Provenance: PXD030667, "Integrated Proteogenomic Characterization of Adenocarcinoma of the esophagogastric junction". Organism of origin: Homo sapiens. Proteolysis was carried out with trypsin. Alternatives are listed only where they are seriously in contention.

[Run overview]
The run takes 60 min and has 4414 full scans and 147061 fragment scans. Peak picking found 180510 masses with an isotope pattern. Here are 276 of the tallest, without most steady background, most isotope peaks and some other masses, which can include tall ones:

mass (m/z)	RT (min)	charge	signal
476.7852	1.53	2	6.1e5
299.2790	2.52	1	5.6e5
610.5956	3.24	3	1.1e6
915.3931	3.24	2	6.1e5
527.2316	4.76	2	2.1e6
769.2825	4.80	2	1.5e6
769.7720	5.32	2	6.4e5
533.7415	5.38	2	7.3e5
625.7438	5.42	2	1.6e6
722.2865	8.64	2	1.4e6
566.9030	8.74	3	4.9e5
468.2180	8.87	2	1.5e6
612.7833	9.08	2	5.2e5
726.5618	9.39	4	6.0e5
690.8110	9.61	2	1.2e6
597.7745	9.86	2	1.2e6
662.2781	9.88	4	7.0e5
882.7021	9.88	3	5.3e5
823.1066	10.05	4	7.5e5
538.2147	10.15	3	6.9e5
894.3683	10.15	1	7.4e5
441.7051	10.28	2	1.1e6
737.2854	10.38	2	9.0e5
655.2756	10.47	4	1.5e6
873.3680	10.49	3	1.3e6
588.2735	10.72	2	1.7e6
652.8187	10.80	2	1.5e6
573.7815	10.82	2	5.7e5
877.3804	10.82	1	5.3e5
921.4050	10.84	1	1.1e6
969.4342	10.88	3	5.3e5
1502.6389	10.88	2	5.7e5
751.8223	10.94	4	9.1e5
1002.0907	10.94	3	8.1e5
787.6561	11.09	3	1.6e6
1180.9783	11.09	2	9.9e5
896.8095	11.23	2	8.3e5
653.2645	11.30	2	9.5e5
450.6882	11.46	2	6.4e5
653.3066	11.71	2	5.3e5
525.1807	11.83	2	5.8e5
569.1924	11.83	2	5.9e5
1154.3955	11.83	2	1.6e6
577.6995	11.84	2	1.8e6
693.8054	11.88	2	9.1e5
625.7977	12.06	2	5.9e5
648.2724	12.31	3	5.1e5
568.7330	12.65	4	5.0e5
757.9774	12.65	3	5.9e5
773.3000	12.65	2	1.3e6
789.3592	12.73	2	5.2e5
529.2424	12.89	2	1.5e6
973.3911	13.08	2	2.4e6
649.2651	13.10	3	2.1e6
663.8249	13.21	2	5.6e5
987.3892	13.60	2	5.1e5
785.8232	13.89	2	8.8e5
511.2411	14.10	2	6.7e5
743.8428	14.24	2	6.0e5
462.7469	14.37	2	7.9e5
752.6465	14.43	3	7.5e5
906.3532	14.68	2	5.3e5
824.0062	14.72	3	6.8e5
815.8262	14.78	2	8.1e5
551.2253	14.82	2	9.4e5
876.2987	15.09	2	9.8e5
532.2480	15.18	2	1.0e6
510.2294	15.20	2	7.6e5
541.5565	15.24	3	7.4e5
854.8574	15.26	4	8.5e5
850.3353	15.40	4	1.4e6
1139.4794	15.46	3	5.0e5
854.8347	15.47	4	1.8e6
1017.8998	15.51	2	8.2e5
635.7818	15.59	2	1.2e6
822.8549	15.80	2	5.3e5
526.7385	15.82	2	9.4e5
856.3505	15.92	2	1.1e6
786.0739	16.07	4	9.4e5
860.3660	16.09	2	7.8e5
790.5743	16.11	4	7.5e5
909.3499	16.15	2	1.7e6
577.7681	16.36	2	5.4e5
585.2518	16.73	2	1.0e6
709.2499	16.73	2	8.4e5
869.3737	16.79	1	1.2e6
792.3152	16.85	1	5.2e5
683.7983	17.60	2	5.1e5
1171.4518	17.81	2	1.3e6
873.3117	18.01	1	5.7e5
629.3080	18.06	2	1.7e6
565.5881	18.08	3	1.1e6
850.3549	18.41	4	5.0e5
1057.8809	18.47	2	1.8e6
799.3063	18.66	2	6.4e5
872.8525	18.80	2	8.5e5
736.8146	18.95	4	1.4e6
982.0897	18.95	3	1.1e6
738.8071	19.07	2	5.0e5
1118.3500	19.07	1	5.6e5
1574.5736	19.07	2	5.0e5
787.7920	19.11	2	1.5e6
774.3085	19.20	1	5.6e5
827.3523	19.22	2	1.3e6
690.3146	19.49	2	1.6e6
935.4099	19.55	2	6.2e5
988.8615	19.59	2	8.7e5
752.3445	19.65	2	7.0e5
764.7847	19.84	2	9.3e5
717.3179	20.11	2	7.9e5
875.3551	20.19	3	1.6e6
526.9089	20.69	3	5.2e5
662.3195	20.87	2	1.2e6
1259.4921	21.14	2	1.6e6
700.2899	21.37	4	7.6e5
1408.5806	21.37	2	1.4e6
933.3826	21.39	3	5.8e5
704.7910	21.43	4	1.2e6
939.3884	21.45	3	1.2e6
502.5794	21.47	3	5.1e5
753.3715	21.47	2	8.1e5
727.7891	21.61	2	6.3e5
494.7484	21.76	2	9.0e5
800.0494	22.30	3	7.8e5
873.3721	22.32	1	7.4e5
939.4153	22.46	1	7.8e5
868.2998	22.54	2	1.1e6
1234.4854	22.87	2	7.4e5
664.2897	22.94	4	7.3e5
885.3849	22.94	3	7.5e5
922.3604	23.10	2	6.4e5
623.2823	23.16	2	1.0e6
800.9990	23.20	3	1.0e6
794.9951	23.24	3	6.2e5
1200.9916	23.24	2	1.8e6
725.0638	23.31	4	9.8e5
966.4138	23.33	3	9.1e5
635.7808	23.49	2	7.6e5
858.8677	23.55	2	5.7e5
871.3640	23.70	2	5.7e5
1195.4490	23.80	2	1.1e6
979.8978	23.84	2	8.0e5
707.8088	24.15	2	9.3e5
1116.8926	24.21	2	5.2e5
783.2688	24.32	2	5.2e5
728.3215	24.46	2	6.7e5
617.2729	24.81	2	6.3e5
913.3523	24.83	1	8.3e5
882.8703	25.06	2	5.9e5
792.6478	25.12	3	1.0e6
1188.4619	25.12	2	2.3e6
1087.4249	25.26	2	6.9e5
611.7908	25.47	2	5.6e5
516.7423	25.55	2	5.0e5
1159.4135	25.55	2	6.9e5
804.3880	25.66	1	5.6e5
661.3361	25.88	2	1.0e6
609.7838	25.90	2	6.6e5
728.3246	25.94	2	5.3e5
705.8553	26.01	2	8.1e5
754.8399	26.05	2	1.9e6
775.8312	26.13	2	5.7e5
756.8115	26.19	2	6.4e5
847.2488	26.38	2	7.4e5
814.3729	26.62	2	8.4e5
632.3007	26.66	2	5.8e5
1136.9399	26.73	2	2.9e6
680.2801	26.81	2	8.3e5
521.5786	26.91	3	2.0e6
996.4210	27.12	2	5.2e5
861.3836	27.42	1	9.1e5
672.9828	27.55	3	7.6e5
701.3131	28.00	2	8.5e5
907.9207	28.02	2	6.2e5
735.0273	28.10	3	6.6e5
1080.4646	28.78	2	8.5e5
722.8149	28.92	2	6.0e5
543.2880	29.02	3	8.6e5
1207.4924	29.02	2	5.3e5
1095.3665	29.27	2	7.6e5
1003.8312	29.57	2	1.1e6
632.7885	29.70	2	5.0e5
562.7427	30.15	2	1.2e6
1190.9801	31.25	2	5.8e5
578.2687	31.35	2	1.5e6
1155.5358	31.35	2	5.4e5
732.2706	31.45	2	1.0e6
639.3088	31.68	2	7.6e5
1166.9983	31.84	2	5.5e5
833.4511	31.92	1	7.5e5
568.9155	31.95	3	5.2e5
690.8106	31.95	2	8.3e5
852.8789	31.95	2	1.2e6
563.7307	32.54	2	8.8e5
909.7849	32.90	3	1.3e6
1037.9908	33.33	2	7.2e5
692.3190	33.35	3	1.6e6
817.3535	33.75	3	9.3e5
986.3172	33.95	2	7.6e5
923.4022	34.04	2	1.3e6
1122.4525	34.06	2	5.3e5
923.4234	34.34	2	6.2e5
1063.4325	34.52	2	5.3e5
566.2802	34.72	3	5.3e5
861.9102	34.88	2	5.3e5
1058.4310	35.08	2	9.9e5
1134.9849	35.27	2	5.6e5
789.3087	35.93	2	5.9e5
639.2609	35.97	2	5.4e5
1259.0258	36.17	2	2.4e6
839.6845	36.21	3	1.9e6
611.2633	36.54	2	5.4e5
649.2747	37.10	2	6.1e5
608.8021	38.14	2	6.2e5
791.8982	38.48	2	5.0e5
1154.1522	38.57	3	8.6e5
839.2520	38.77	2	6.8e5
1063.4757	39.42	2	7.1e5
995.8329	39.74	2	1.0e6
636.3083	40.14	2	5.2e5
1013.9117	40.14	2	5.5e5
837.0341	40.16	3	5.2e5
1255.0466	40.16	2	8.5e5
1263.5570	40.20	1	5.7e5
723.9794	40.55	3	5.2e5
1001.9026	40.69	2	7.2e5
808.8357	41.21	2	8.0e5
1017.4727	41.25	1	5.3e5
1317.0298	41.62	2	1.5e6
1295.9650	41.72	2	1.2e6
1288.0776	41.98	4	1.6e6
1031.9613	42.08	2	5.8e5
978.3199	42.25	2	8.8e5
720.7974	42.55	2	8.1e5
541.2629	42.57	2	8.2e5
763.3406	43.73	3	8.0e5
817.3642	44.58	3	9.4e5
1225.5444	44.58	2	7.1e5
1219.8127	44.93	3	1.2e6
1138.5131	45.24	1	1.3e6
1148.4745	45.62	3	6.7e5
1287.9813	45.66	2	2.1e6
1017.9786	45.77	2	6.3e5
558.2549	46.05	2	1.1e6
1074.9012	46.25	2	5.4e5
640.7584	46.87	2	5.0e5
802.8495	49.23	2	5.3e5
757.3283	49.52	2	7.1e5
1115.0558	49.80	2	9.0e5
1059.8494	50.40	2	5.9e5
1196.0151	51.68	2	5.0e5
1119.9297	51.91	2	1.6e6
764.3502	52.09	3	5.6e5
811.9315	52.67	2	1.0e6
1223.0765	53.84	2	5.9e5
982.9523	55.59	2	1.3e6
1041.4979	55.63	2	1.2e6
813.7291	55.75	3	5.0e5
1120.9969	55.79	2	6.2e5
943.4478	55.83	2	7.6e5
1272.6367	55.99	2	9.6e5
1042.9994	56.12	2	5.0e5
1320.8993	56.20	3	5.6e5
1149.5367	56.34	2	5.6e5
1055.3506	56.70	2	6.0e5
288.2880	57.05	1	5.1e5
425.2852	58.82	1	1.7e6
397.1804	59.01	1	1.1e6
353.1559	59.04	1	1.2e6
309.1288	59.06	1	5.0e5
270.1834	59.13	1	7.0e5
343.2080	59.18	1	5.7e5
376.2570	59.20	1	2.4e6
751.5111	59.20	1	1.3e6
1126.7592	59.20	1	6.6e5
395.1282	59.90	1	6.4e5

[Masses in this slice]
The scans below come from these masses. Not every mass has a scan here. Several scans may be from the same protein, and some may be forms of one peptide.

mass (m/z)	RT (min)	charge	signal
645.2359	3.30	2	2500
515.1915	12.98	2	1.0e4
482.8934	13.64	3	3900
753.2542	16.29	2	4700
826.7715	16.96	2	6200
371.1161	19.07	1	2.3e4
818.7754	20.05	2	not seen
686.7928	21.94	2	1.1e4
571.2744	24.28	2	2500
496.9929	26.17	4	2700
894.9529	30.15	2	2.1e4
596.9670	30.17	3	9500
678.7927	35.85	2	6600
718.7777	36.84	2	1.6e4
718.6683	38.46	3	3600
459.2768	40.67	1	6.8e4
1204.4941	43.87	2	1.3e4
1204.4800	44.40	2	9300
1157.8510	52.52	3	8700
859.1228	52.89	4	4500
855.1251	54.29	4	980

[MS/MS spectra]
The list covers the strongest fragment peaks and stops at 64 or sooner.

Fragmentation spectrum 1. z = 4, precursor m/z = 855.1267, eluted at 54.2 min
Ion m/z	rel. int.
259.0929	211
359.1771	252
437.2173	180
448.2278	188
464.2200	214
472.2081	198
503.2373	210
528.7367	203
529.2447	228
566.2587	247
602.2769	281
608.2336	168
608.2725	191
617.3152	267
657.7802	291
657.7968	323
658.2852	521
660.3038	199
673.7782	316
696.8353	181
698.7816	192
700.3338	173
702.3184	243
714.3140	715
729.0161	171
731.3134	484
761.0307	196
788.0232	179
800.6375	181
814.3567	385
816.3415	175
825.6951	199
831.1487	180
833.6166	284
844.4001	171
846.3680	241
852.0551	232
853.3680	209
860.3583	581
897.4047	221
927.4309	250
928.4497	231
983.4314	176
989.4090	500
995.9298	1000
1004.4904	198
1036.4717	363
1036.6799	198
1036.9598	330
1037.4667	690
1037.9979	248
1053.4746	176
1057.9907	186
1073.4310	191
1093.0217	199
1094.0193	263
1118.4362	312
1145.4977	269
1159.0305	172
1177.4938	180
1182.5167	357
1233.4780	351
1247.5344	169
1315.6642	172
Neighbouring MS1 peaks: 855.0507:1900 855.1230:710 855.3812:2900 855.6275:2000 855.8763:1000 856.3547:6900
Identified fragments: y5 = 602.2769; y6 = 731.3134; y7 = 860.3583; y8 = 989.4090; y9 = 1118.4362; y10 = 1233.4780; y11 2+ = 673.7782; y16 2+ = 995.9298; y19 3+ = 788.0232; b7 = 814.3567; b8 = 927.4309; b8 2+ = 464.2200; b9 2+ = 528.7367; b11 2+ = 657.7802; b12 2+ = 714.3140; b17 2+ = 1036.4717; b18 2+ = 1093.0217; b18 3+ = 729.0161; b21 3+ = 853.3680; y10-H2O 2+ = 608.2336
Proposed peptide: MTHPEFAIEEELPRT(ph)PLLDEEEEENPDK
Reliability: fairly confident, 90%
Protein: Plasma membrane calcium-transporting ATPase 4 (ATP2B4, P23634)

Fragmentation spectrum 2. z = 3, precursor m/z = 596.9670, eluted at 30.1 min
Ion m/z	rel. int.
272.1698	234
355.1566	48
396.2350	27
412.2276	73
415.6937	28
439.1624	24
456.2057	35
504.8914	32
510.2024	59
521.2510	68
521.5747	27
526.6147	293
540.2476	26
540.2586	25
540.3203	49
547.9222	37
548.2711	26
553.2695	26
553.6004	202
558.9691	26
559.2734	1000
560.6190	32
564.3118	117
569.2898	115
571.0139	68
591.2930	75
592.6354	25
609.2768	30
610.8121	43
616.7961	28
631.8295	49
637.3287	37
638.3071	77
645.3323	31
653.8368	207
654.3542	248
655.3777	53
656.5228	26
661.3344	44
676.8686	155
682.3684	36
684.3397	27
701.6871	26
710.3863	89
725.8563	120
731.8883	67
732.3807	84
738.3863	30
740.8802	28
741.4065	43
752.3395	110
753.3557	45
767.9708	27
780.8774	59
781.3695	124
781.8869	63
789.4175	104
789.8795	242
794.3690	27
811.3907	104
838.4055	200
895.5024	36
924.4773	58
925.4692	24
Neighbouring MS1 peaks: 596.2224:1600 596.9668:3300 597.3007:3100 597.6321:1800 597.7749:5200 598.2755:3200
Identified fragments: y2 = 272.1698; y3 = 439.1624; y4 = 510.2024; y5 = 638.3071; y6 = 752.3395; y10 2+ = 610.8121; y11 2+ = 661.3344; y12 2+ = 725.8563; y13 2+ = 789.8795; y14 2+ = 838.4055; y14 3+ = 559.2734; b5 = 569.2898; b6 = 682.3684; b8 = 924.4773; y4-H3PO4 = 412.2276; y5-H3PO4 = 540.3203; y6-H3PO4 = 654.3542; y8-H3PO4 = 895.5024; y12-H3PO4 2+ = 676.8686; y13-H3PO4 2+ = 740.8802; y13-H2O 2+ = 780.8774; y13-NH3 2+ = 781.3695; y14-H3PO4 2+ = 789.4175; b11-NH3 2+ = 631.8295; b13-H3PO4 2+ = 710.3863; prec-H3PO4 3+ = 564.3118; prec-NH3 3+ = 591.2930; PQE internal = 355.1566; PQET internal = 456.2057
Proposed peptide: IPQETLNQINKAS(ph)PR
Reliability: confident, 99%
Protein: Translocon-associated protein subunit alpha (SSR1, P43307)

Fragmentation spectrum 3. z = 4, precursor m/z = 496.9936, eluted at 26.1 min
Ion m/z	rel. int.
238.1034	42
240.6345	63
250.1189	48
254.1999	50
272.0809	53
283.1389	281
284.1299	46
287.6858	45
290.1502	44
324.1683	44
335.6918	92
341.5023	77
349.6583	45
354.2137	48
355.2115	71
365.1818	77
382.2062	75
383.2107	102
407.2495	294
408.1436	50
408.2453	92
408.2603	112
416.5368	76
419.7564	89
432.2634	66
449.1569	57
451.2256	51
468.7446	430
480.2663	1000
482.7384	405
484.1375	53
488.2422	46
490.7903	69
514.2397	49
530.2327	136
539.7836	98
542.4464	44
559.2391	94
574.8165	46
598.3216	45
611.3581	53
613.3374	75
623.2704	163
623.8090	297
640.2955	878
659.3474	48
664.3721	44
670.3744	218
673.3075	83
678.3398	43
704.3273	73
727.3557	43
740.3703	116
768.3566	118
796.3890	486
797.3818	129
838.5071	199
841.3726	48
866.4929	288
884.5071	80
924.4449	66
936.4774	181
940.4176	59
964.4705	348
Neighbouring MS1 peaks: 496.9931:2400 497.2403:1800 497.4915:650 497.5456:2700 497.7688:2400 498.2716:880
Identified fragments: y3 = 383.2107; y4 = 480.2663; y4 2+ = 240.6345; y5 = 640.2955; y7 = 796.3890; y8 = 924.4449; b3 = 407.2495; b6 = 768.3566; b8 = 964.4705; b8 2+ = 482.7384; b11 2+ = 623.8090; y5-NH3 = 623.2704; b6-H3PO4 = 670.3744; b6-H3PO4 2+ = 335.6918; b8-H3PO4 = 866.4929; b11-H3PO4 2+ = 574.8165; a8 = 936.4774; PQG internal = 283.1389; VPQG internal = 382.2062
Proposed peptide: RLHPPS(ph)PVPQGVC(cam)PAHR
Reliability: confident, 99%
Protein: E3 ubiquitin-protein ligase TRIM11 (TRIM11, Q96F44)

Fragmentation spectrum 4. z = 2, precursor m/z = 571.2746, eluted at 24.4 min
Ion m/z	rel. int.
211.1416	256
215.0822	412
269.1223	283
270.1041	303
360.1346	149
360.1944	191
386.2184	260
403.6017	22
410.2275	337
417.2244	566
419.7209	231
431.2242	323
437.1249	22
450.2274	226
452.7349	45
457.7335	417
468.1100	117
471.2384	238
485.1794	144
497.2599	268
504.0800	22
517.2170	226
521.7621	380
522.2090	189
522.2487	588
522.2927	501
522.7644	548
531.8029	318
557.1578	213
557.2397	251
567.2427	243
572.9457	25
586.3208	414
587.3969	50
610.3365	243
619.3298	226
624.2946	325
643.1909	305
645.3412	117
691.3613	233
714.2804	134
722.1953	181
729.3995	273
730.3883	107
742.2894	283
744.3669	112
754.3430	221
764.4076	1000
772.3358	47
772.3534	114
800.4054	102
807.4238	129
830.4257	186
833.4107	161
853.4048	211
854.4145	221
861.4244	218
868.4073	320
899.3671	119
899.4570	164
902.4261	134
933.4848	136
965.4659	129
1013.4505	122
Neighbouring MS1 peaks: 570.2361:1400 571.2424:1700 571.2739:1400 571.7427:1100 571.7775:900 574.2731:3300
Identified fragments: y3 = 360.1944; y5 = 610.3365; y7 = 764.4076; b2 = 211.1416
Proposed peptide: LPS(ph)PGLHGQR
Reliability: confident, 99%
Protein: Zinc finger protein GLI2 (GLI2, P10070)

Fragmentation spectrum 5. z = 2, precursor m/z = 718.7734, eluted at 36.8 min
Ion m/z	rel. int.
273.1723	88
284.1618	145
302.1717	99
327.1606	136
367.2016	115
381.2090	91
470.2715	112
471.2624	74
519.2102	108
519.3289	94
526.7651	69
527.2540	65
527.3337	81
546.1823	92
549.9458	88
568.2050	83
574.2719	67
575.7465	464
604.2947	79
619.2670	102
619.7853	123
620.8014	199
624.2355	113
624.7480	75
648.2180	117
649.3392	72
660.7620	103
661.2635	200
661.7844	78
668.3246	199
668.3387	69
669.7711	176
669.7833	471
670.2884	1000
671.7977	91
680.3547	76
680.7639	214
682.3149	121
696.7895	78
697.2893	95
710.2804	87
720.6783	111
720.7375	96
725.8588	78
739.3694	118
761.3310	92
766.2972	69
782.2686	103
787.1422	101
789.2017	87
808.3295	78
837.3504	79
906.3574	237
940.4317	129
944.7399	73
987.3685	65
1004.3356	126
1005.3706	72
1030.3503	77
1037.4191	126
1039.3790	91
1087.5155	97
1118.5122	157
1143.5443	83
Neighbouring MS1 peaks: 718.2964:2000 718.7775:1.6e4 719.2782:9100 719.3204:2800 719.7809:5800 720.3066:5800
Identified fragments: y4 = 470.2715; y7 = 837.3504; y8 = 1004.3356; y9 2+ = 568.2050; y10 2+ = 624.7480; b3 = 302.1717; y5-H2O = 619.2670; y6-H3PO4 = 668.3387; y7-H3PO4 = 739.3694; y8-H3PO4 = 906.3574; y9-H3PO4 = 1037.4191; y9-H3PO4 2+ = 519.2102; y10-H3PO4 2+ = 575.7465; b3-H2O = 284.1618; b7-H2O = 782.2686; prec-H3PO4 2+ = 669.7833; prec-NH3 2+ = 710.2804
Proposed peptide: TSLMS(ph)AES(ph)PTPR
Reliability: fairly confident, 95%
Protein: Presenilin-2 (PSEN2, P49810)

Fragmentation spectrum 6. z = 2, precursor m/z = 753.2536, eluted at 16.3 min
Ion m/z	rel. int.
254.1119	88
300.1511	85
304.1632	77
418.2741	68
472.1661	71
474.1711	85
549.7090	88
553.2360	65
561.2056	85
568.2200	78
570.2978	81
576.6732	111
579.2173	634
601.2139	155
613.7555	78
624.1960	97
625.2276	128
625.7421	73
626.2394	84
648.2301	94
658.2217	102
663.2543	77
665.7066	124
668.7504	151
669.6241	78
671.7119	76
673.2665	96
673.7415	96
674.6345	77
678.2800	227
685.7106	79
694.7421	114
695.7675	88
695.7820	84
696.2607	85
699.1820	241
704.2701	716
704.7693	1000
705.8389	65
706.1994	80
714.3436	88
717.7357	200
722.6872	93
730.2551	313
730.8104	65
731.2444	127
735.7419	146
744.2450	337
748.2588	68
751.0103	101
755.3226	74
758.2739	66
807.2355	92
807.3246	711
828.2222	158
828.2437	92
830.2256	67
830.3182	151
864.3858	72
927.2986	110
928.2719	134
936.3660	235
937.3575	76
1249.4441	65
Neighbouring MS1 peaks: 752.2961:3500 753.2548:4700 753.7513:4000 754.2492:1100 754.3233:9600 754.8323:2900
Identified fragments: y2 = 304.1632; y4 = 579.2173; y5 = 678.2800; y6 = 807.3246; y7 = 936.3660; y11 2+ = 717.7357; b6 = 699.1820; b7 = 828.2222; b8 = 927.2986; y4-H2O = 561.2056; y10-H3PO4 = 1249.4441; y10-H3PO4 2+ = 625.2276; y10-NH3 2+ = 665.7066; y11-H3PO4 2+ = 668.7504; b5-H3PO4 = 472.1661; b6-H3PO4 = 601.2139; b7-H3PO4 = 730.2551; prec-H3PO4 2+ = 704.2701; prec-H2O 2+ = 744.2450; prec-H3PO4 2+ 13C = 704.7693
Proposed peptide: ASDS(ph)EEEVC(cam)DER
Reliability: fairly confident, 95%
Protein: Presenilin-2 (PSEN2, P49810)

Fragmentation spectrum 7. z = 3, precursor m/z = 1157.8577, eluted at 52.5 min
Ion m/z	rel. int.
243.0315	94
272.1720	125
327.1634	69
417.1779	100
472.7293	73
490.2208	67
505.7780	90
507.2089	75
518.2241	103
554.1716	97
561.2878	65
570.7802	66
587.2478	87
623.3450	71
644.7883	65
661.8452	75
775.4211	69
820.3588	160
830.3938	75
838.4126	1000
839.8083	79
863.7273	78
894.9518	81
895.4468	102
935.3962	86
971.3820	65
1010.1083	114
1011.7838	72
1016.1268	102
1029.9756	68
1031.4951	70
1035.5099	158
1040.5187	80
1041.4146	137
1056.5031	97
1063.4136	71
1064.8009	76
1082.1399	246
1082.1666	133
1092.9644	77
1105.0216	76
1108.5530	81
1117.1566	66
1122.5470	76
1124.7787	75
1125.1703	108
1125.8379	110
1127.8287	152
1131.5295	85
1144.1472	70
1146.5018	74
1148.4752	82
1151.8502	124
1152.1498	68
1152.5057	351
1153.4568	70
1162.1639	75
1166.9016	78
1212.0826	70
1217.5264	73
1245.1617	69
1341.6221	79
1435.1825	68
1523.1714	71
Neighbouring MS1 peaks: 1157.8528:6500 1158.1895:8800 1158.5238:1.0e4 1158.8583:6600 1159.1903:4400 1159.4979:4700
Identified fragments: y2 = 272.1720; y14 2+ = 838.4126; y15 2+ = 894.9518; y17 2+ = 1031.4951; y18 2+ = 1105.0216; y20 2+ = 1212.0826; b4 = 417.1779; b5 = 518.2241; b8 = 820.3588; b11 = 1148.4752; b6-H2O = 587.2478; prec-H2O 3+ = 1151.8502; y15 2+ 13C = 895.4468
Proposed peptide: VEMGTSSQNDVDM(ox)SWIPQETLNQINKAS(ph)PR
Reliability: fairly confident, 85%
Protein: Translocon-associated protein subunit alpha (SSR1, P43307)

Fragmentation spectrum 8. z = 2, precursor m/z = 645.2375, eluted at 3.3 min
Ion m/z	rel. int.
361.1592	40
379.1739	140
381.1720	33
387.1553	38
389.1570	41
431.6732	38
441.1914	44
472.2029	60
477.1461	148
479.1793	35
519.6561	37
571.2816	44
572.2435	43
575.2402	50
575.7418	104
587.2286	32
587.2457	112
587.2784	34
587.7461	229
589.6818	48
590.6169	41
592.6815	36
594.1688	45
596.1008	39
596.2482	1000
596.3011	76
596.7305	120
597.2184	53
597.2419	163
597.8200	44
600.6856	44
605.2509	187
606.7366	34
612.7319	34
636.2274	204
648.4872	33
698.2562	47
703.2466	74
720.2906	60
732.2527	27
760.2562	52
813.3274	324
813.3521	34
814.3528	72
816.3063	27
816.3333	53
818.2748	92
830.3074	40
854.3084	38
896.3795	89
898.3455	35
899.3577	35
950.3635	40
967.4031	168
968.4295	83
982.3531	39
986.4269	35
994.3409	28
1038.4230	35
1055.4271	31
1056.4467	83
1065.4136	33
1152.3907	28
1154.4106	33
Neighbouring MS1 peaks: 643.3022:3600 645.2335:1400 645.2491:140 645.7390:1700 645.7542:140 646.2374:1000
Identified fragments: y3 = 472.2029; y4 = 587.2286; y6 = 813.3274; y7 = 994.3409; b4 = 477.1461; b6 = 703.2466; b7 = 818.2748; y5-H2O = 698.2562; y7-H3PO4 = 896.3795; y8-H3PO4 = 967.4031; b4-H3PO4 = 379.1739; b7-H3PO4 = 720.2906; prec-H3PO4 2+ = 596.2482; prec-H2O 2+ = 636.2274
Proposed peptide: HSAT(ph)PEDHC(cam)R
Reliability: confident, 99%
Protein: GTP-binding protein GEM (GEM, P55040)

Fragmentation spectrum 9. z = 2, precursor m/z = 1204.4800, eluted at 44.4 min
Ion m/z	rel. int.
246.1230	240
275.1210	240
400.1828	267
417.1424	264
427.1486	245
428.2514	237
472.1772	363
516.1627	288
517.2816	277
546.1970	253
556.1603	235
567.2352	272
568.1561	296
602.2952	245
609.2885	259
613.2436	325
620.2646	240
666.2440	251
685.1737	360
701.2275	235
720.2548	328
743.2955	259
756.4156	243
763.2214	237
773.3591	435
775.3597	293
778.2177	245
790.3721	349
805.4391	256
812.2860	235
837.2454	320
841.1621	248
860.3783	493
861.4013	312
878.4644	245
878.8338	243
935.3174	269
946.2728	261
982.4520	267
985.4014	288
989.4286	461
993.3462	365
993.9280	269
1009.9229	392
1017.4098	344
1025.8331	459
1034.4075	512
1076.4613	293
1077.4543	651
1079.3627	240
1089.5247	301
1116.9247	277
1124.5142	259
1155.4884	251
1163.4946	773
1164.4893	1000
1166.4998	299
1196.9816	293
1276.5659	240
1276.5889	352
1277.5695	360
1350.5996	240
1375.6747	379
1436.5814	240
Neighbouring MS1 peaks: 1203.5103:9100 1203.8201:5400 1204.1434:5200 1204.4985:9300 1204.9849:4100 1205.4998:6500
Identified fragments: y4 = 602.2952; y6 = 773.3591; y7 = 860.3783; y8 = 989.4286; y9 = 1076.4613; y10 = 1163.4946; y11 = 1276.5889; y12 = 1375.6747; b8 = 946.2728; b10-H3PO4 = 1034.4075; prec-H3PO4 2+ = 1155.4884; y10 13C = 1164.4893
Proposed peptide: S(ph)WSSDSTDSVISSESGNTYYR
Reliability: tentative, 60%
Competing matches: SWSSDSTDS(ph)VISSESGNTYYR, doubtful, 10%; SWSS(ph)DSTDSVISSESGNTYYR, doubtful, 5%; SWS(ph)SDSTDSVISSESGNTYYR, doubtful, 5%
The fragments leave the site open.
Protein: GTP-binding protein GEM (GEM, P55040), if the peptide is right

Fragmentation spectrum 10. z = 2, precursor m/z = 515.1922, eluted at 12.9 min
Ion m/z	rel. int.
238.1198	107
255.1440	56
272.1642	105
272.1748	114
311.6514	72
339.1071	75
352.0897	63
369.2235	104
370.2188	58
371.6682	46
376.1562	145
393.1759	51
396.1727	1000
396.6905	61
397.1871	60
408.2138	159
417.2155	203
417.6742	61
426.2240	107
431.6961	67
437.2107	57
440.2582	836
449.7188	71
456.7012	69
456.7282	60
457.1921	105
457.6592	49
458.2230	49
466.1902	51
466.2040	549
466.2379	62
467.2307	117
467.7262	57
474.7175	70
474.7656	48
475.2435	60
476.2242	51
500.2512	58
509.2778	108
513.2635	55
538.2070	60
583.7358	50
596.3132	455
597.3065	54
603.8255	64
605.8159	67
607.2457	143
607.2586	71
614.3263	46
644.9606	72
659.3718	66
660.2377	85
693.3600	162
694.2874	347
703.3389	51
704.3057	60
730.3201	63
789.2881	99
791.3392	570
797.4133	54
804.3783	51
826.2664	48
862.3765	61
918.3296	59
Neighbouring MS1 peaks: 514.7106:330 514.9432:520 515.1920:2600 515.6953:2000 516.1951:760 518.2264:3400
Identified fragments: y4 = 440.2582; y5 = 607.2586; y6 = 694.2874; y7 = 791.3392; y7 2+ = 396.1727; y8 = 862.3765; y8 2+ = 431.6961; y2-NH3 = 255.1440; y5-H3PO4 = 509.2778; y6-H3PO4 = 596.3132; y7-H3PO4 = 693.3600; b3-H3PO4 = 238.1198; b7-H3PO4 = 660.2377; prec-H3PO4 2+ = 466.2040; PSS(ph) internal = 352.0897
Proposed peptide: S(ph)APSS(ph)PAPR
Reliability: confident, 98%
Protein: DENN domain-containing protein 4B (DENND4B, O75064)

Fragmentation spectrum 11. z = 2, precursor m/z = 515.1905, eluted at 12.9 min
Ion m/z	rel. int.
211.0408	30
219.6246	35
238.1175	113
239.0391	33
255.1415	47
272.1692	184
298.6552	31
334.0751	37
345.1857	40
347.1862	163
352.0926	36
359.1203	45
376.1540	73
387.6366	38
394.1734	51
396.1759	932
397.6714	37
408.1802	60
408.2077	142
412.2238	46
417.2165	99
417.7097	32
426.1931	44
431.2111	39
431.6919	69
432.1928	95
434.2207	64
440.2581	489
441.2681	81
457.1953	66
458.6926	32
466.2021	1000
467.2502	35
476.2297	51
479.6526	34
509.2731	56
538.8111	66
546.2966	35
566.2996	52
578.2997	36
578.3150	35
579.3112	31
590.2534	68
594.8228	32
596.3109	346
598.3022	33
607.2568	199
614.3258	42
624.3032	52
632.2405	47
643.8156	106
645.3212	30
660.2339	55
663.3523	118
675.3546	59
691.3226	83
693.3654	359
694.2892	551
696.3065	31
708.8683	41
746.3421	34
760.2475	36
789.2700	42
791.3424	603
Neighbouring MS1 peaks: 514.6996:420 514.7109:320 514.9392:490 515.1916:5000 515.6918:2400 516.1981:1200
The same precursor as scan 10 and at about the same time. Recurring here: scan 10's y4, y5, y6, y7, y7 2+ and y8 2+.
Identified fragments: y2 = 272.1692; y4 = 440.2581; y5 = 607.2568; y6 = 694.2892; y7 = 791.3424; y7 2+ = 396.1759; y8 2+ = 431.6919; b2 = 239.0391; y2-NH3 = 255.1415; y5-H3PO4 = 509.2731; y6-H3PO4 = 596.3109; y6-H3PO4 2+ = 298.6552; y7-H3PO4 = 693.3654; y7-H3PO4 2+ = 347.1862; b3-H3PO4 = 238.1175; b7-H3PO4 = 660.2339; prec-H3PO4 2+ = 466.2021
Proposed peptide: S(ph)APSS(ph)PAPR
Reliability: confident, 99%
Protein: DENN domain-containing protein 4B (DENND4B, O75064)

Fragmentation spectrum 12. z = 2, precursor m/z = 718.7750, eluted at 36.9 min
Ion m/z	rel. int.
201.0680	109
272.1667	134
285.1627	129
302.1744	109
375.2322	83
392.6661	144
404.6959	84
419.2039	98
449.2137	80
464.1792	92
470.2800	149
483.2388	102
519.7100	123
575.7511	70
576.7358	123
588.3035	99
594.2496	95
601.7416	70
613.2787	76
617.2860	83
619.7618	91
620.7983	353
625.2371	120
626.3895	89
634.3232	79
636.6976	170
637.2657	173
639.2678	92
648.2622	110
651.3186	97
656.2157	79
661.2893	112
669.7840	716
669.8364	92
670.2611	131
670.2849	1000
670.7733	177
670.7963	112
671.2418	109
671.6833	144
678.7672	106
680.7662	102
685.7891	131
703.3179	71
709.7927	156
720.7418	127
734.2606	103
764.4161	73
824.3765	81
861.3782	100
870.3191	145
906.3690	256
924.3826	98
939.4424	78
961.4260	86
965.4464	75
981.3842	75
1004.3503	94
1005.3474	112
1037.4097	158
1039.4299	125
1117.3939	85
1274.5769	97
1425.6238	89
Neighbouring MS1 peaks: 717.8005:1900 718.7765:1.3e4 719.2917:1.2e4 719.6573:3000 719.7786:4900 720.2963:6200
Same precursor as scan 5 and at about the same time. The peaks in common include scan 5's b3, y4 and y8.
Identified fragments: y2 = 272.1667; y4 = 470.2800; y5 = 637.2657; y8 = 1004.3503; b3 = 302.1744; b6 = 671.2418; y8-H3PO4 = 906.3690; y9-H3PO4 = 1037.4097; y9-H2O = 1117.3939; y10-H3PO4 2+ = 575.7511; prec-H3PO4 2+ = 669.7840; prec-H3PO4 2+ 13C = 670.2849; y8 13C = 1005.3474
Proposed peptide: TSLMS(ph)AES(ph)PTPR
Reliability: fairly confident, 90%
Competing matches: TSLMS(ph)AESPT(ph)PR, doubtful, 5%
The fragments leave the site open.
Protein: Presenilin-2 (PSEN2, P49810)

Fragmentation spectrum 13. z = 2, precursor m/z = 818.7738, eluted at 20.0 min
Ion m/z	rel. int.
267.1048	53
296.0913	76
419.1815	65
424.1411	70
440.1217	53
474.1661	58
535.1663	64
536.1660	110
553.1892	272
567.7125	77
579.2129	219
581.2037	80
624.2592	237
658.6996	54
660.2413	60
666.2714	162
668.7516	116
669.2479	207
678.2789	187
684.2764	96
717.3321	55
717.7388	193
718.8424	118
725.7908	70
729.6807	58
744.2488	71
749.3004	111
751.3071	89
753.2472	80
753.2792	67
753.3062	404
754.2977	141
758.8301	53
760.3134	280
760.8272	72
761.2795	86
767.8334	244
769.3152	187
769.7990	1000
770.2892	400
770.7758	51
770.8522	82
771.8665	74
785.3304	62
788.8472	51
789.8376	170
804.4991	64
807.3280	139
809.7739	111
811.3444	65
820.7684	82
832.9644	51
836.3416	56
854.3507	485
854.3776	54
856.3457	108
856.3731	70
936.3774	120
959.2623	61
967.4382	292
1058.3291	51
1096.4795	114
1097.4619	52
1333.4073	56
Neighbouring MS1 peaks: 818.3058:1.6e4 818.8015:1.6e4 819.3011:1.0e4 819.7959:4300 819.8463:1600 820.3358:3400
Relative to scan 6, this peptide measures about 131.04 Da heavier. Recurring here: that scan's y4, y5, y6, y7 and y11 2+. Moved by the same mass: that scan's b7 to 959.2623 (b8 here), b8 to 1058.3291 (b9 here).
Identified fragments: y3 = 419.1815; y4 = 579.2129; y5 = 678.2789; y6 = 807.3280; y7 = 936.3774; y11 2+ = 717.7388; y12 2+ = 753.2472; b8 = 959.2623; b9 = 1058.3291; b11 = 1333.4073; y9-H3PO4 2+ = 567.7125; y11-H3PO4 2+ = 668.7516; y12-H2O 2+ = 744.2488; b5-H3PO4 = 474.1661; prec-H3PO4 2+ = 769.7990; prec-H2O 2+ = 809.7739
Proposed peptide: MASDS(ph)EEEVC(cam)DER
Reliability: fairly confident, 85%
Competing matches: MAS(ph)DSEEEVC(cam)DER, doubtful, 10%
The fragments leave the site open.
Protein: Presenilin-2 (PSEN2, P49810)

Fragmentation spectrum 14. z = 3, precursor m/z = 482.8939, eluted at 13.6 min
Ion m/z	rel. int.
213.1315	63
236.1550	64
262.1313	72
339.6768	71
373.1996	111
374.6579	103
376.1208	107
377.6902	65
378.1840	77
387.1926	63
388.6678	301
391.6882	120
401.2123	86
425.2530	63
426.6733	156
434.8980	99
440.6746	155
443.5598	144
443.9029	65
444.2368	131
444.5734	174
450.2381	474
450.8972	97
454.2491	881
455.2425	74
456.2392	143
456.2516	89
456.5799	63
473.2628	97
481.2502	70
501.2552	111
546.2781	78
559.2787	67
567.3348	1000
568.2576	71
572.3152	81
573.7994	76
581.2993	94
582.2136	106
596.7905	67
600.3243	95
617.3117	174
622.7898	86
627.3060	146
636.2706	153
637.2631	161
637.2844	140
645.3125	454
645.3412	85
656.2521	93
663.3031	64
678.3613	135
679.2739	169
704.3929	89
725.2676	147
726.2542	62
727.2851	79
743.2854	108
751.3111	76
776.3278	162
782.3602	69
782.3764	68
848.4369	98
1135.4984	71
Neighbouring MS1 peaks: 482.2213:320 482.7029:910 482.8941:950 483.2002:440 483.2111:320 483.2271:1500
Identified fragments: y4 = 454.2491; y5 = 567.3348; y6 = 704.3929; y8 = 848.4369; b5 = 656.2521; b6 = 743.2854; b7 2+ = 440.6746; b10 = 1135.4984; b10 2+ = 568.2576; b3-H3PO4 = 373.1996; b4-H3PO4 = 501.2552; b6-H3PO4 = 645.3125; b6-H2O = 725.2676; b6-NH3 = 726.2542; b7-H3PO4 2+ = 391.6882; prec-H3PO4 3+ = 450.2381
Proposed peptide: RFS(ph)QGSHLAAHR
Reliability: confident, 99%
Protein: DNA-binding protein REPIN1 (REPIN1, Q9BWE0)

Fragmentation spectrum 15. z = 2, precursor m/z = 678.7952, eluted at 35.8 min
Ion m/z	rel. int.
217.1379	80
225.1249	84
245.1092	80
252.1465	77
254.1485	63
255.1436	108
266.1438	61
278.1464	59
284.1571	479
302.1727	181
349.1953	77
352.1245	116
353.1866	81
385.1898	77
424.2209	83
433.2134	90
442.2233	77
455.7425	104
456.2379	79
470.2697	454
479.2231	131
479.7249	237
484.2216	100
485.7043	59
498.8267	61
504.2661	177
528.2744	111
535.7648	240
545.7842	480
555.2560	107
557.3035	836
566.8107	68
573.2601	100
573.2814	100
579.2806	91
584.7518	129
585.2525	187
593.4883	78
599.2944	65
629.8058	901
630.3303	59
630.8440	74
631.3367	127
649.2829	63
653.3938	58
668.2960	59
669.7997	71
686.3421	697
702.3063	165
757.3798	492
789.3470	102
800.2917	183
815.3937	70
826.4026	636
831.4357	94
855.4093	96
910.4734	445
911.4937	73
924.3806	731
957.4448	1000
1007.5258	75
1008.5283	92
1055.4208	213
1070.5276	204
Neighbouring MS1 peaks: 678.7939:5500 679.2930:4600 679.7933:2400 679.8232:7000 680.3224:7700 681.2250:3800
Compared with scan 5, the neutral mass is about 79.96 Da lighter. The peaks in common include that scan's b3 and y4. Moved by the same mass: scan 5's y7 to 757.3798, y8 to 924.3806.
Identified fragments: y4 = 470.2697; y5 = 557.3035; y6 = 686.3421; y7 = 757.3798; y8 = 924.3806; y9 = 1055.4208; y10 2+ = 584.7518; b3 = 302.1727; b4 = 433.2134; b7 = 800.2917; y2-NH3 = 255.1436; y8-H3PO4 = 826.4026; y9-H3PO4 = 957.4448; y9-H3PO4 2+ = 479.2231; y10-H3PO4 = 1070.5276; y10-H3PO4 2+ = 535.7648; y11-H3PO4 2+ = 579.2806; b3-H2O = 284.1571; b6-H3PO4 = 573.2601; b7-H3PO4 = 702.3063; b8-H3PO4 = 789.3470; prec-H3PO4 2+ = 629.8058; prec-H2O 2+ = 669.7997; y10 2+ 13C = 585.2525
Proposed peptide: TSLMS(ph)AESPTPR
Reliability: confident, 99%
Protein: Presenilin-2 (PSEN2, P49810)

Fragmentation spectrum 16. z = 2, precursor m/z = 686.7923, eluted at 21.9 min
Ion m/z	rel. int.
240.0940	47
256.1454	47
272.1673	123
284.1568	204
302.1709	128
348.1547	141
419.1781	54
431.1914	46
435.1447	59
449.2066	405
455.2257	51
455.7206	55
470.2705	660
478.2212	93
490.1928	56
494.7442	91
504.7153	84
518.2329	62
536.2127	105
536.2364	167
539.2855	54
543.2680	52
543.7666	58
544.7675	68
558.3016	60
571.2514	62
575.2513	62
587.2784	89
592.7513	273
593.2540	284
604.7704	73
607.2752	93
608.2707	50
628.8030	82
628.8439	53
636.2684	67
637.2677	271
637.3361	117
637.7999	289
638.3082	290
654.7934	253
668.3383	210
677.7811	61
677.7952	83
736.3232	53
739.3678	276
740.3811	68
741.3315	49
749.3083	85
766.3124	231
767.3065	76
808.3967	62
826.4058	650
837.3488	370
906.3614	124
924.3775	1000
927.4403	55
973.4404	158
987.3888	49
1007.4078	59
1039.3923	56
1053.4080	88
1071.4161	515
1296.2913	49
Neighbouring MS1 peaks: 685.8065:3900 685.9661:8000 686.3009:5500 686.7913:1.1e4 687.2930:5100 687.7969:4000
Relative to scan 15, this peptide measures about 15.99 Da heavier. Recurring here: scan 15's b3, y4 and y8. Moved by the same mass, divided by the ion's charge: that scan's b4 to 449.2066, y9 to 1071.4161, y10 2+ to 592.7513.
Identified fragments: y2 = 272.1673; y4 = 470.2705; y5 = 637.2677; y6 = 766.3124; y7 = 837.3488; y7 2+ = 419.1781; y8 = 924.3775; y9 = 1071.4161; y9 2+ = 536.2127; y10 2+ = 592.7513; y11 2+ = 636.2684; b3 = 302.1709; b4 = 449.2066; b5 = 536.2364; b6 = 607.2752; b7 = 736.3232; y5-H3PO4 = 539.2855; y6-H3PO4 = 668.3383; y7-H3PO4 = 739.3678; y8-H3PO4 = 826.4058; y8-H2O = 906.3614; y9-H3PO4 = 973.4404; y9-H2O = 1053.4080; y10-H3PO4 2+ = 543.7666; y11-H3PO4 2+ = 587.2784; b3-H2O = 284.1568; b4-H2O = 431.1914; b5-H2O = 518.2329; prec-H3PO4 2+ = 637.7999; prec-CH4SO 2+ = 654.7934; prec-H2O 2+ = 677.7952; y10 2+ 13C = 593.2540
Proposed peptide: TSLM(ox)SAES(ph)PTPR
Reliability: confident, 98%
Protein: Presenilin-2 (PSEN2, P49810)

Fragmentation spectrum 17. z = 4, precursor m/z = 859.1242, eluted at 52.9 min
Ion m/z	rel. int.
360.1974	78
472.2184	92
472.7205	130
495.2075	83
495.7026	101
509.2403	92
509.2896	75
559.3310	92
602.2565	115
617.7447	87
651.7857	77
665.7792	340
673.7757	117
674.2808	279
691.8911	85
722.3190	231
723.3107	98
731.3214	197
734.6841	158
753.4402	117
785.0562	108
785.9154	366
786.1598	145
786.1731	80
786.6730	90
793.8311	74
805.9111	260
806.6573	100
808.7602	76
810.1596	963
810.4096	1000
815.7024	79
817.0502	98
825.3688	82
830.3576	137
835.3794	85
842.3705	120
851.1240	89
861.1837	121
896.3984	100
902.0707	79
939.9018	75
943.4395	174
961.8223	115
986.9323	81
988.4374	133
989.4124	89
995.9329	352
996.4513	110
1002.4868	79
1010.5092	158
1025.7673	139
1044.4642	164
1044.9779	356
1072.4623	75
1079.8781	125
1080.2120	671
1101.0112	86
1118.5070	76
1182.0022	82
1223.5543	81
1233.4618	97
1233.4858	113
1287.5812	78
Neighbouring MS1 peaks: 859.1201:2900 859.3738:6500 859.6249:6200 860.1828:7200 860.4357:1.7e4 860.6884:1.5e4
Against scan 1, the neutral mass is about 15.99 Da heavier. Recurring here: scan 1's y6, y8, y10, y11 2+ and y16 2+. Shifted by that mass, divided by the ion's charge: that scan's b7 to 830.3576, b8 to 943.4395, b8 2+ to 472.2184, b11 2+ to 665.7792, b12 2+ to 722.3190.
Identified fragments: y6 = 731.3214; y8 = 989.4124; y8 2+ = 495.2075; y10 = 1233.4858; y11 2+ = 673.7757; y16 2+ = 995.9329; b7 = 830.3576; b8 = 943.4395; b8 2+ = 472.2184; b9 = 1072.4623; b11 2+ = 665.7792; b12 2+ = 722.3190; b17 2+ = 1044.4642; b18 2+ = 1101.0112; b20 3+ = 815.7024; b21 2+ = 1287.5812; b25 3+ = 1025.7673; y16-H2O 2+ = 986.9323
Proposed peptide: M(ox)THPEFAIEEELPRT(ph)PLLDEEEEENPDK
Reliability: leaning, 65%
Protein: Plasma membrane calcium-transporting ATPase 4 (ATP2B4, P23634), if the peptide is right

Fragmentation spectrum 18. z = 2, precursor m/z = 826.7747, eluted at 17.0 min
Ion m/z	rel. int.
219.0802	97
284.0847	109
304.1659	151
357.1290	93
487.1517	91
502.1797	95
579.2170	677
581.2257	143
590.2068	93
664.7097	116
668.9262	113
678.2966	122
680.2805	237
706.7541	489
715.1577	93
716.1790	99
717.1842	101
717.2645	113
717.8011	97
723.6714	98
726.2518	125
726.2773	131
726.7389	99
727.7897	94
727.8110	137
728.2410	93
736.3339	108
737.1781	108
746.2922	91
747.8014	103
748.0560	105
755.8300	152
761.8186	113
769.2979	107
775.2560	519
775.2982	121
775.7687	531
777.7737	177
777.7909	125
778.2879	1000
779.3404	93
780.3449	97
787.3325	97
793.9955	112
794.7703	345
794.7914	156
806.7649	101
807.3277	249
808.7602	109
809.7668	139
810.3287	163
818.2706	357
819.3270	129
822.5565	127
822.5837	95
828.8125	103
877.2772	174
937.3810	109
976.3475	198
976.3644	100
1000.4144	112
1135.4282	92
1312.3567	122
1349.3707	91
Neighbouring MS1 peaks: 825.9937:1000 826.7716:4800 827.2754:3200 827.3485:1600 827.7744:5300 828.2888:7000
Compared with scan 6, the neutral mass is about 147.04 Da heavier. The peaks in common include that scan's y2, y4 and y6.
Identified fragments: y2 = 304.1659; y4 = 579.2170; y5 = 678.2966; y6 = 807.3277; b2 = 219.0802; b6 = 717.1842; b11 = 1349.3707; b8-H3PO4 = 877.2772; b9-H3PO4 = 976.3644; prec-H3PO4 2+ = 777.7909; prec-NH3 2+ = 818.2706
Proposed peptide: M(ox)ASDS(ph)EEEVC(cam)DER
Reliability: tentative, 55%
Competing matches: M(ox)AS(ph)DSEEEVC(cam)DER, tentative, 40%
The fragments leave the site open.
Protein: Presenilin-2 (PSEN2, P49810)

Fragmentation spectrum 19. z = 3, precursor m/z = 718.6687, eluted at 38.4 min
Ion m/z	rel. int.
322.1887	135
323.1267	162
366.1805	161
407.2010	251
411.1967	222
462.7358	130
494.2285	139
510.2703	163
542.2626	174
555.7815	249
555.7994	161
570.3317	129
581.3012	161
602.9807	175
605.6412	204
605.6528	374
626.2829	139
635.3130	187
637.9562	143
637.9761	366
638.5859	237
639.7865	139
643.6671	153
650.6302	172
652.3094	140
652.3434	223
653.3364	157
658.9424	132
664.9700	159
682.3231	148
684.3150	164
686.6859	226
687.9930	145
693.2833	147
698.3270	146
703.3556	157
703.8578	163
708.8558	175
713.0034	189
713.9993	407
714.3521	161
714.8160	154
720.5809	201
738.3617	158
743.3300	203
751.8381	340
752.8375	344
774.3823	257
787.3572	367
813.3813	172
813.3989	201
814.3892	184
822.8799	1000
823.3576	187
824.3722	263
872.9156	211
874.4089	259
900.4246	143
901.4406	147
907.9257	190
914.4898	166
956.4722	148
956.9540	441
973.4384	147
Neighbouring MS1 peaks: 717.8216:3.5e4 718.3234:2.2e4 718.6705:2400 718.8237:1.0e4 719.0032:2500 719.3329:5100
Identified fragments: y2 = 322.1887; y7 = 813.3989; y7 2+ = 407.2010; y8 = 900.4246; y10 2+ = 555.7815; y13 2+ = 751.8381; y14 2+ = 787.3572; y15 2+ = 822.8799; y17 2+ = 907.9257; y18 2+ = 956.4722; y18 3+ = 637.9761; b5 = 411.1967; b6 = 510.2703; b7 = 581.3012; b8 = 652.3434; y6-H2O = 698.3270; y13-NH3 2+ = 743.3300; y14-H3PO4 2+ = 738.3617; b8-NH3 = 635.3130; prec-NH3 3+ = 713.0034
Proposed peptide: AGNPAVAAPQS(ph)PLSPEGAHFR
Reliability: confident, 98%
Protein: Isoform 2 of Retinol-binding protein 1 (RBP1, P09455-2) (or a close relative)

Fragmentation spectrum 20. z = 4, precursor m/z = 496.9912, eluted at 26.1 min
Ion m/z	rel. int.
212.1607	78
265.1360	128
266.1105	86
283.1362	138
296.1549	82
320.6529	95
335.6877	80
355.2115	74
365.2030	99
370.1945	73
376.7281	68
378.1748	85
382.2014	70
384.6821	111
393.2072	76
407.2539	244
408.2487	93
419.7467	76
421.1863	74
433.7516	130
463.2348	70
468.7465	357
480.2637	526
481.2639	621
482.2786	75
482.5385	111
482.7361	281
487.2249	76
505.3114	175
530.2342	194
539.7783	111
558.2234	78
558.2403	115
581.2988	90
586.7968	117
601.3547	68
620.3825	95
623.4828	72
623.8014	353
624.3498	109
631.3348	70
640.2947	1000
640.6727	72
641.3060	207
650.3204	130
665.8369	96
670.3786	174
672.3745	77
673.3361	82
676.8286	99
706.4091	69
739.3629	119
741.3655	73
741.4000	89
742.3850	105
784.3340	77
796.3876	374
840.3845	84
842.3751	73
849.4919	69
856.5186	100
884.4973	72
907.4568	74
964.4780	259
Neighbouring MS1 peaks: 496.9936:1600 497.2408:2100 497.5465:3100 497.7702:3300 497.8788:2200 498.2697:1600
Same precursor as scan 3 and at about the same time. Shared peaks include scan 3's b3, b8, b8 2+, b11 2+, y4, y5 and y7.
Identified fragments: y4 = 480.2637; y5 = 640.2947; y5 2+ = 320.6529; y6 = 739.3629; y7 = 796.3876; b3 = 407.2539; b5 = 601.3547; b6 2+ = 384.6821; b8 = 964.4780; b8 2+ = 482.7361; b11 2+ = 623.8014; b12 2+ = 673.3361; y3-H2O = 365.2030; y4-NH3 = 463.2348; b6-H3PO4 = 670.3786; b6-H3PO4 2+ = 335.6877; b8-H3PO4 2+ = 433.7516; b9-H3PO4 2+ = 482.2786; b12-H3PO4 2+ = 624.3498; PQG internal = 283.1362
Proposed peptide: RLHPPS(ph)PVPQGVC(cam)PAHR
Reliability: confident, 99%
Protein: E3 ubiquitin-protein ligase TRIM11 (TRIM11, Q96F44)

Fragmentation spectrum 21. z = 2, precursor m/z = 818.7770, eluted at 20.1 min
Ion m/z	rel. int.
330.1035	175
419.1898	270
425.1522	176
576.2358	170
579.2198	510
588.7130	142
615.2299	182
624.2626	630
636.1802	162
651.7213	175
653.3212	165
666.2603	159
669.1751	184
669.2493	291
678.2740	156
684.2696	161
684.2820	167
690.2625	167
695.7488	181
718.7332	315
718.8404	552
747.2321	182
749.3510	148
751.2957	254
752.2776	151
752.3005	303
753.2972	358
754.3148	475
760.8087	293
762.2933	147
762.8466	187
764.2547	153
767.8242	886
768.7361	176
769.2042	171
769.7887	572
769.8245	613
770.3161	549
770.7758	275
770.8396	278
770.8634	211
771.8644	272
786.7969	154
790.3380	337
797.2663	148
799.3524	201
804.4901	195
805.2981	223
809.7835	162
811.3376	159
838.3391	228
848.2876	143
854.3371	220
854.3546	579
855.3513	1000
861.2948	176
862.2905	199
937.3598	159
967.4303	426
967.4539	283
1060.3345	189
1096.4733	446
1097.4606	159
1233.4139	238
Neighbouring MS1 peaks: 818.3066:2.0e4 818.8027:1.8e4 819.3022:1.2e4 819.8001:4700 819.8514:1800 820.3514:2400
Identified fragments: y3 = 419.1898; y4 = 579.2198; y5 = 678.2740; b8-H3PO4 = 861.2948; prec-H3PO4 2+ = 769.7887; prec-H2O 2+ = 809.7835
Proposed peptide: MASDS(ph)EEEVC(cam)DER
Reliability: tentative, 40%
Competing matches: MAS(ph)DSEEEVC(cam)DER, doubtful, 10%
The fragments leave the site open.
Protein: Presenilin-2 (PSEN2, P49810), if the peptide is right

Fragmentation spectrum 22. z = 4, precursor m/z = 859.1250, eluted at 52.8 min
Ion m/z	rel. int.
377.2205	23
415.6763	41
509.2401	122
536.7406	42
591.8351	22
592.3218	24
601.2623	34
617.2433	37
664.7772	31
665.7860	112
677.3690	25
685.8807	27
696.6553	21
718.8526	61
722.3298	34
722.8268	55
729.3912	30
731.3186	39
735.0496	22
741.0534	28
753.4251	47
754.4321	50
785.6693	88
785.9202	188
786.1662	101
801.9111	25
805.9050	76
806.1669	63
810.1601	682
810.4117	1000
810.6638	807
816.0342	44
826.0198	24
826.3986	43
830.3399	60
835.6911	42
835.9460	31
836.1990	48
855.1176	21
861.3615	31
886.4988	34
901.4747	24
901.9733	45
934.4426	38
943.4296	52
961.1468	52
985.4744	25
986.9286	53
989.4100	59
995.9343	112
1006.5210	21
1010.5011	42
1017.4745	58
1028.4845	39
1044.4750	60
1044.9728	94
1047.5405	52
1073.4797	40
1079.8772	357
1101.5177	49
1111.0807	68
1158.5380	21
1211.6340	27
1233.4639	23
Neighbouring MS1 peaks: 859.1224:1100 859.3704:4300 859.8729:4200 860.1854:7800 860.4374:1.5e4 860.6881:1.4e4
Compared with scan 1, this peptide measures about 15.99 Da heavier. Recurring here: scan 1's y6, y8, y10 and y16 2+. Moved by the same mass, divided by the ion's charge: scan 1's b7 to 830.3399, b8 to 943.4296, b9 2+ to 536.7406, b11 2+ to 665.7860, b17 2+ to 1044.4750.
Identified fragments: y6 = 731.3186; y8 = 989.4100; y10 = 1233.4639; y10 2+ = 617.2433; y16 2+ = 995.9343; b7 = 830.3399; b7 2+ = 415.6763; b8 = 943.4296; b9 2+ = 536.7406; b10 2+ = 601.2623; b11 2+ = 665.7860; b12 2+ = 722.3298; b17 2+ = 1044.4750; b17 3+ = 696.6553; b19 2+ = 1158.5380; y11-H2O 2+ = 664.7772; y16-H2O 2+ = 986.9286; b12 2+ 13C = 722.8268; b17 2+ 13C = 1044.9728
Proposed peptide: M(ox)THPEFAIEEELPRT(ph)PLLDEEEEENPDK
Reliability: leaning, 80%
Protein: Plasma membrane calcium-transporting ATPase 4 (ATP2B4, P23634), if the peptide is right

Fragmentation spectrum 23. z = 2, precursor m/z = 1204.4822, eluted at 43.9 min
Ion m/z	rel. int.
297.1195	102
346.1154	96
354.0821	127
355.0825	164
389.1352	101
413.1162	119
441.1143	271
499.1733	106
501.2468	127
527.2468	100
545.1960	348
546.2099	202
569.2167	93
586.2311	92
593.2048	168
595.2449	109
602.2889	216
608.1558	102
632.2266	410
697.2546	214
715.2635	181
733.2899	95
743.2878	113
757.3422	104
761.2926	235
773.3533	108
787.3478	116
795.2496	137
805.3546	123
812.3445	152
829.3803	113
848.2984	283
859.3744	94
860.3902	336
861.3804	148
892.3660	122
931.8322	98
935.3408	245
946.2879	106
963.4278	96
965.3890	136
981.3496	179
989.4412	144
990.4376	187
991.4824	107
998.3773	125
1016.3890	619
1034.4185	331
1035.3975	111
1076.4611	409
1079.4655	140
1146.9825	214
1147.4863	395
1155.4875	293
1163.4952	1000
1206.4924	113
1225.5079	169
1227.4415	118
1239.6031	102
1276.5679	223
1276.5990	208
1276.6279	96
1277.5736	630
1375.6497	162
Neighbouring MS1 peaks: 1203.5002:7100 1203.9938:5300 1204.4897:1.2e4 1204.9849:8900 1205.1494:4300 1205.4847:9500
Identified fragments: y3 = 501.2468; y4 = 602.2889; y6 = 773.3533; y7 = 860.3902; y8 = 989.4412; y9 = 1076.4611; y10 = 1163.4952; y11 = 1276.5679; y12 = 1375.6497; b2 = 354.0821; b3 = 441.1143; b8 = 946.2879; b5-H3PO4 = 545.1960; b6-H3PO4 = 632.2266; b7-H3PO4 = 733.2899; b8-H3PO4 = 848.2984; b9-H3PO4 = 935.3408; b10-H3PO4 = 1034.4185; b11-H3PO4 = 1147.4863; b11-H2O = 1227.4415; a3 = 413.1162; prec-H3PO4 2+ = 1155.4875
Proposed peptide: S(ph)WSSDSTDSVISSESGNTYYR
Reliability: fairly confident, 90%
Protein: GTP-binding protein GEM (GEM, P55040)

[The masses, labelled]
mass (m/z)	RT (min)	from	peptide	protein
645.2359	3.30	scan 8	HSAT(ph)PEDHC(cam)R	GEM
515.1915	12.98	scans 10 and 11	S(ph)APSS(ph)PAPR	DENND4B
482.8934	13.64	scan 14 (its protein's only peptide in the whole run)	RFS(ph)QGSHLAAHR	REPIN1 (rests on one peptide)
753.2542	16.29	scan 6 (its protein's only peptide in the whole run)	ASDS(ph)EEEVC(cam)DER	PSEN2 (rests on one peptide)
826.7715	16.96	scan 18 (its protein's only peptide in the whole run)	M(ox)ASDS(ph)EEEVC(cam)DER (site uncertain)	PSEN2 (rests on one peptide)
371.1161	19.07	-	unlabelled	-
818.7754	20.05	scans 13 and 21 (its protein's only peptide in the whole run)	MASDS(ph)EEEVC(cam)DER (site uncertain)	PSEN2 (rests on one peptide)
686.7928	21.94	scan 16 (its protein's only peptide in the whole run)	TSLM(ox)SAES(ph)PTPR	PSEN2 (rests on one peptide)
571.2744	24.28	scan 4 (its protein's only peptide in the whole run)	LPS(ph)PGLHGQR	GLI2 (rests on one peptide)
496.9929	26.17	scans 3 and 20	RLHPPS(ph)PVPQGVC(cam)PAHR	TRIM11
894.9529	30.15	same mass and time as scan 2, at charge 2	IPQETLNQINKAS(ph)PR	SSR1
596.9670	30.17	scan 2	IPQETLNQINKAS(ph)PR	SSR1
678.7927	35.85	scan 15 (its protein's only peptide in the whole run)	TSLMS(ph)AESPTPR	PSEN2 (rests on one peptide)
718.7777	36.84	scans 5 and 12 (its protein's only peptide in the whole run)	TSLMS(ph)AES(ph)PTPR	PSEN2 (rests on one peptide)
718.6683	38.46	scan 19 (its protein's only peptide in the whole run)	AGNPAVAAPQS(ph)PLSPEGAHFR	RBP1 (or a close relative) (rests on one peptide)
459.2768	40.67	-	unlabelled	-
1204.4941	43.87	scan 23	S(ph)WSSDSTDSVISSESGNTYYR	GEM
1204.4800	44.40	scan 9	S(ph)WSSDSTDSVISSESGNTYYR (uncertain)	GEM, if the peptide is right
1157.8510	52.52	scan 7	VEMGTSSQNDVDM(ox)SWIPQETLNQINKAS(ph)PR	SSR1
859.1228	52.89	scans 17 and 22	M(ox)THPEFAIEEELPRT(ph)PLLDEEEEENPDK (uncertain)	ATP2B4, if the peptide is right
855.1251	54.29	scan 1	MTHPEFAIEEELPRT(ph)PLLDEEEEENPDK	ATP2B4

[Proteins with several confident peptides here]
- Scans 2 and 7: 2 peptides of Translocon-associated protein subunit alpha (SSR1, P43307). These scans cover residues 241-270 of its 286 residues.
- Scans 5, 6, 12, 13, 15, 16 and 18: 3 peptides of Presenilin-2 (PSEN2, P49810). These scans cover residues 5-29 of its 448 residues. Scan 21 may belong here too.
- Scans 8 and 23: 2 peptides of GTP-binding protein GEM (GEM, P55040). These scans cover residues 46-55 and 57-77 of its 296 residues. Scan 9 may belong here too.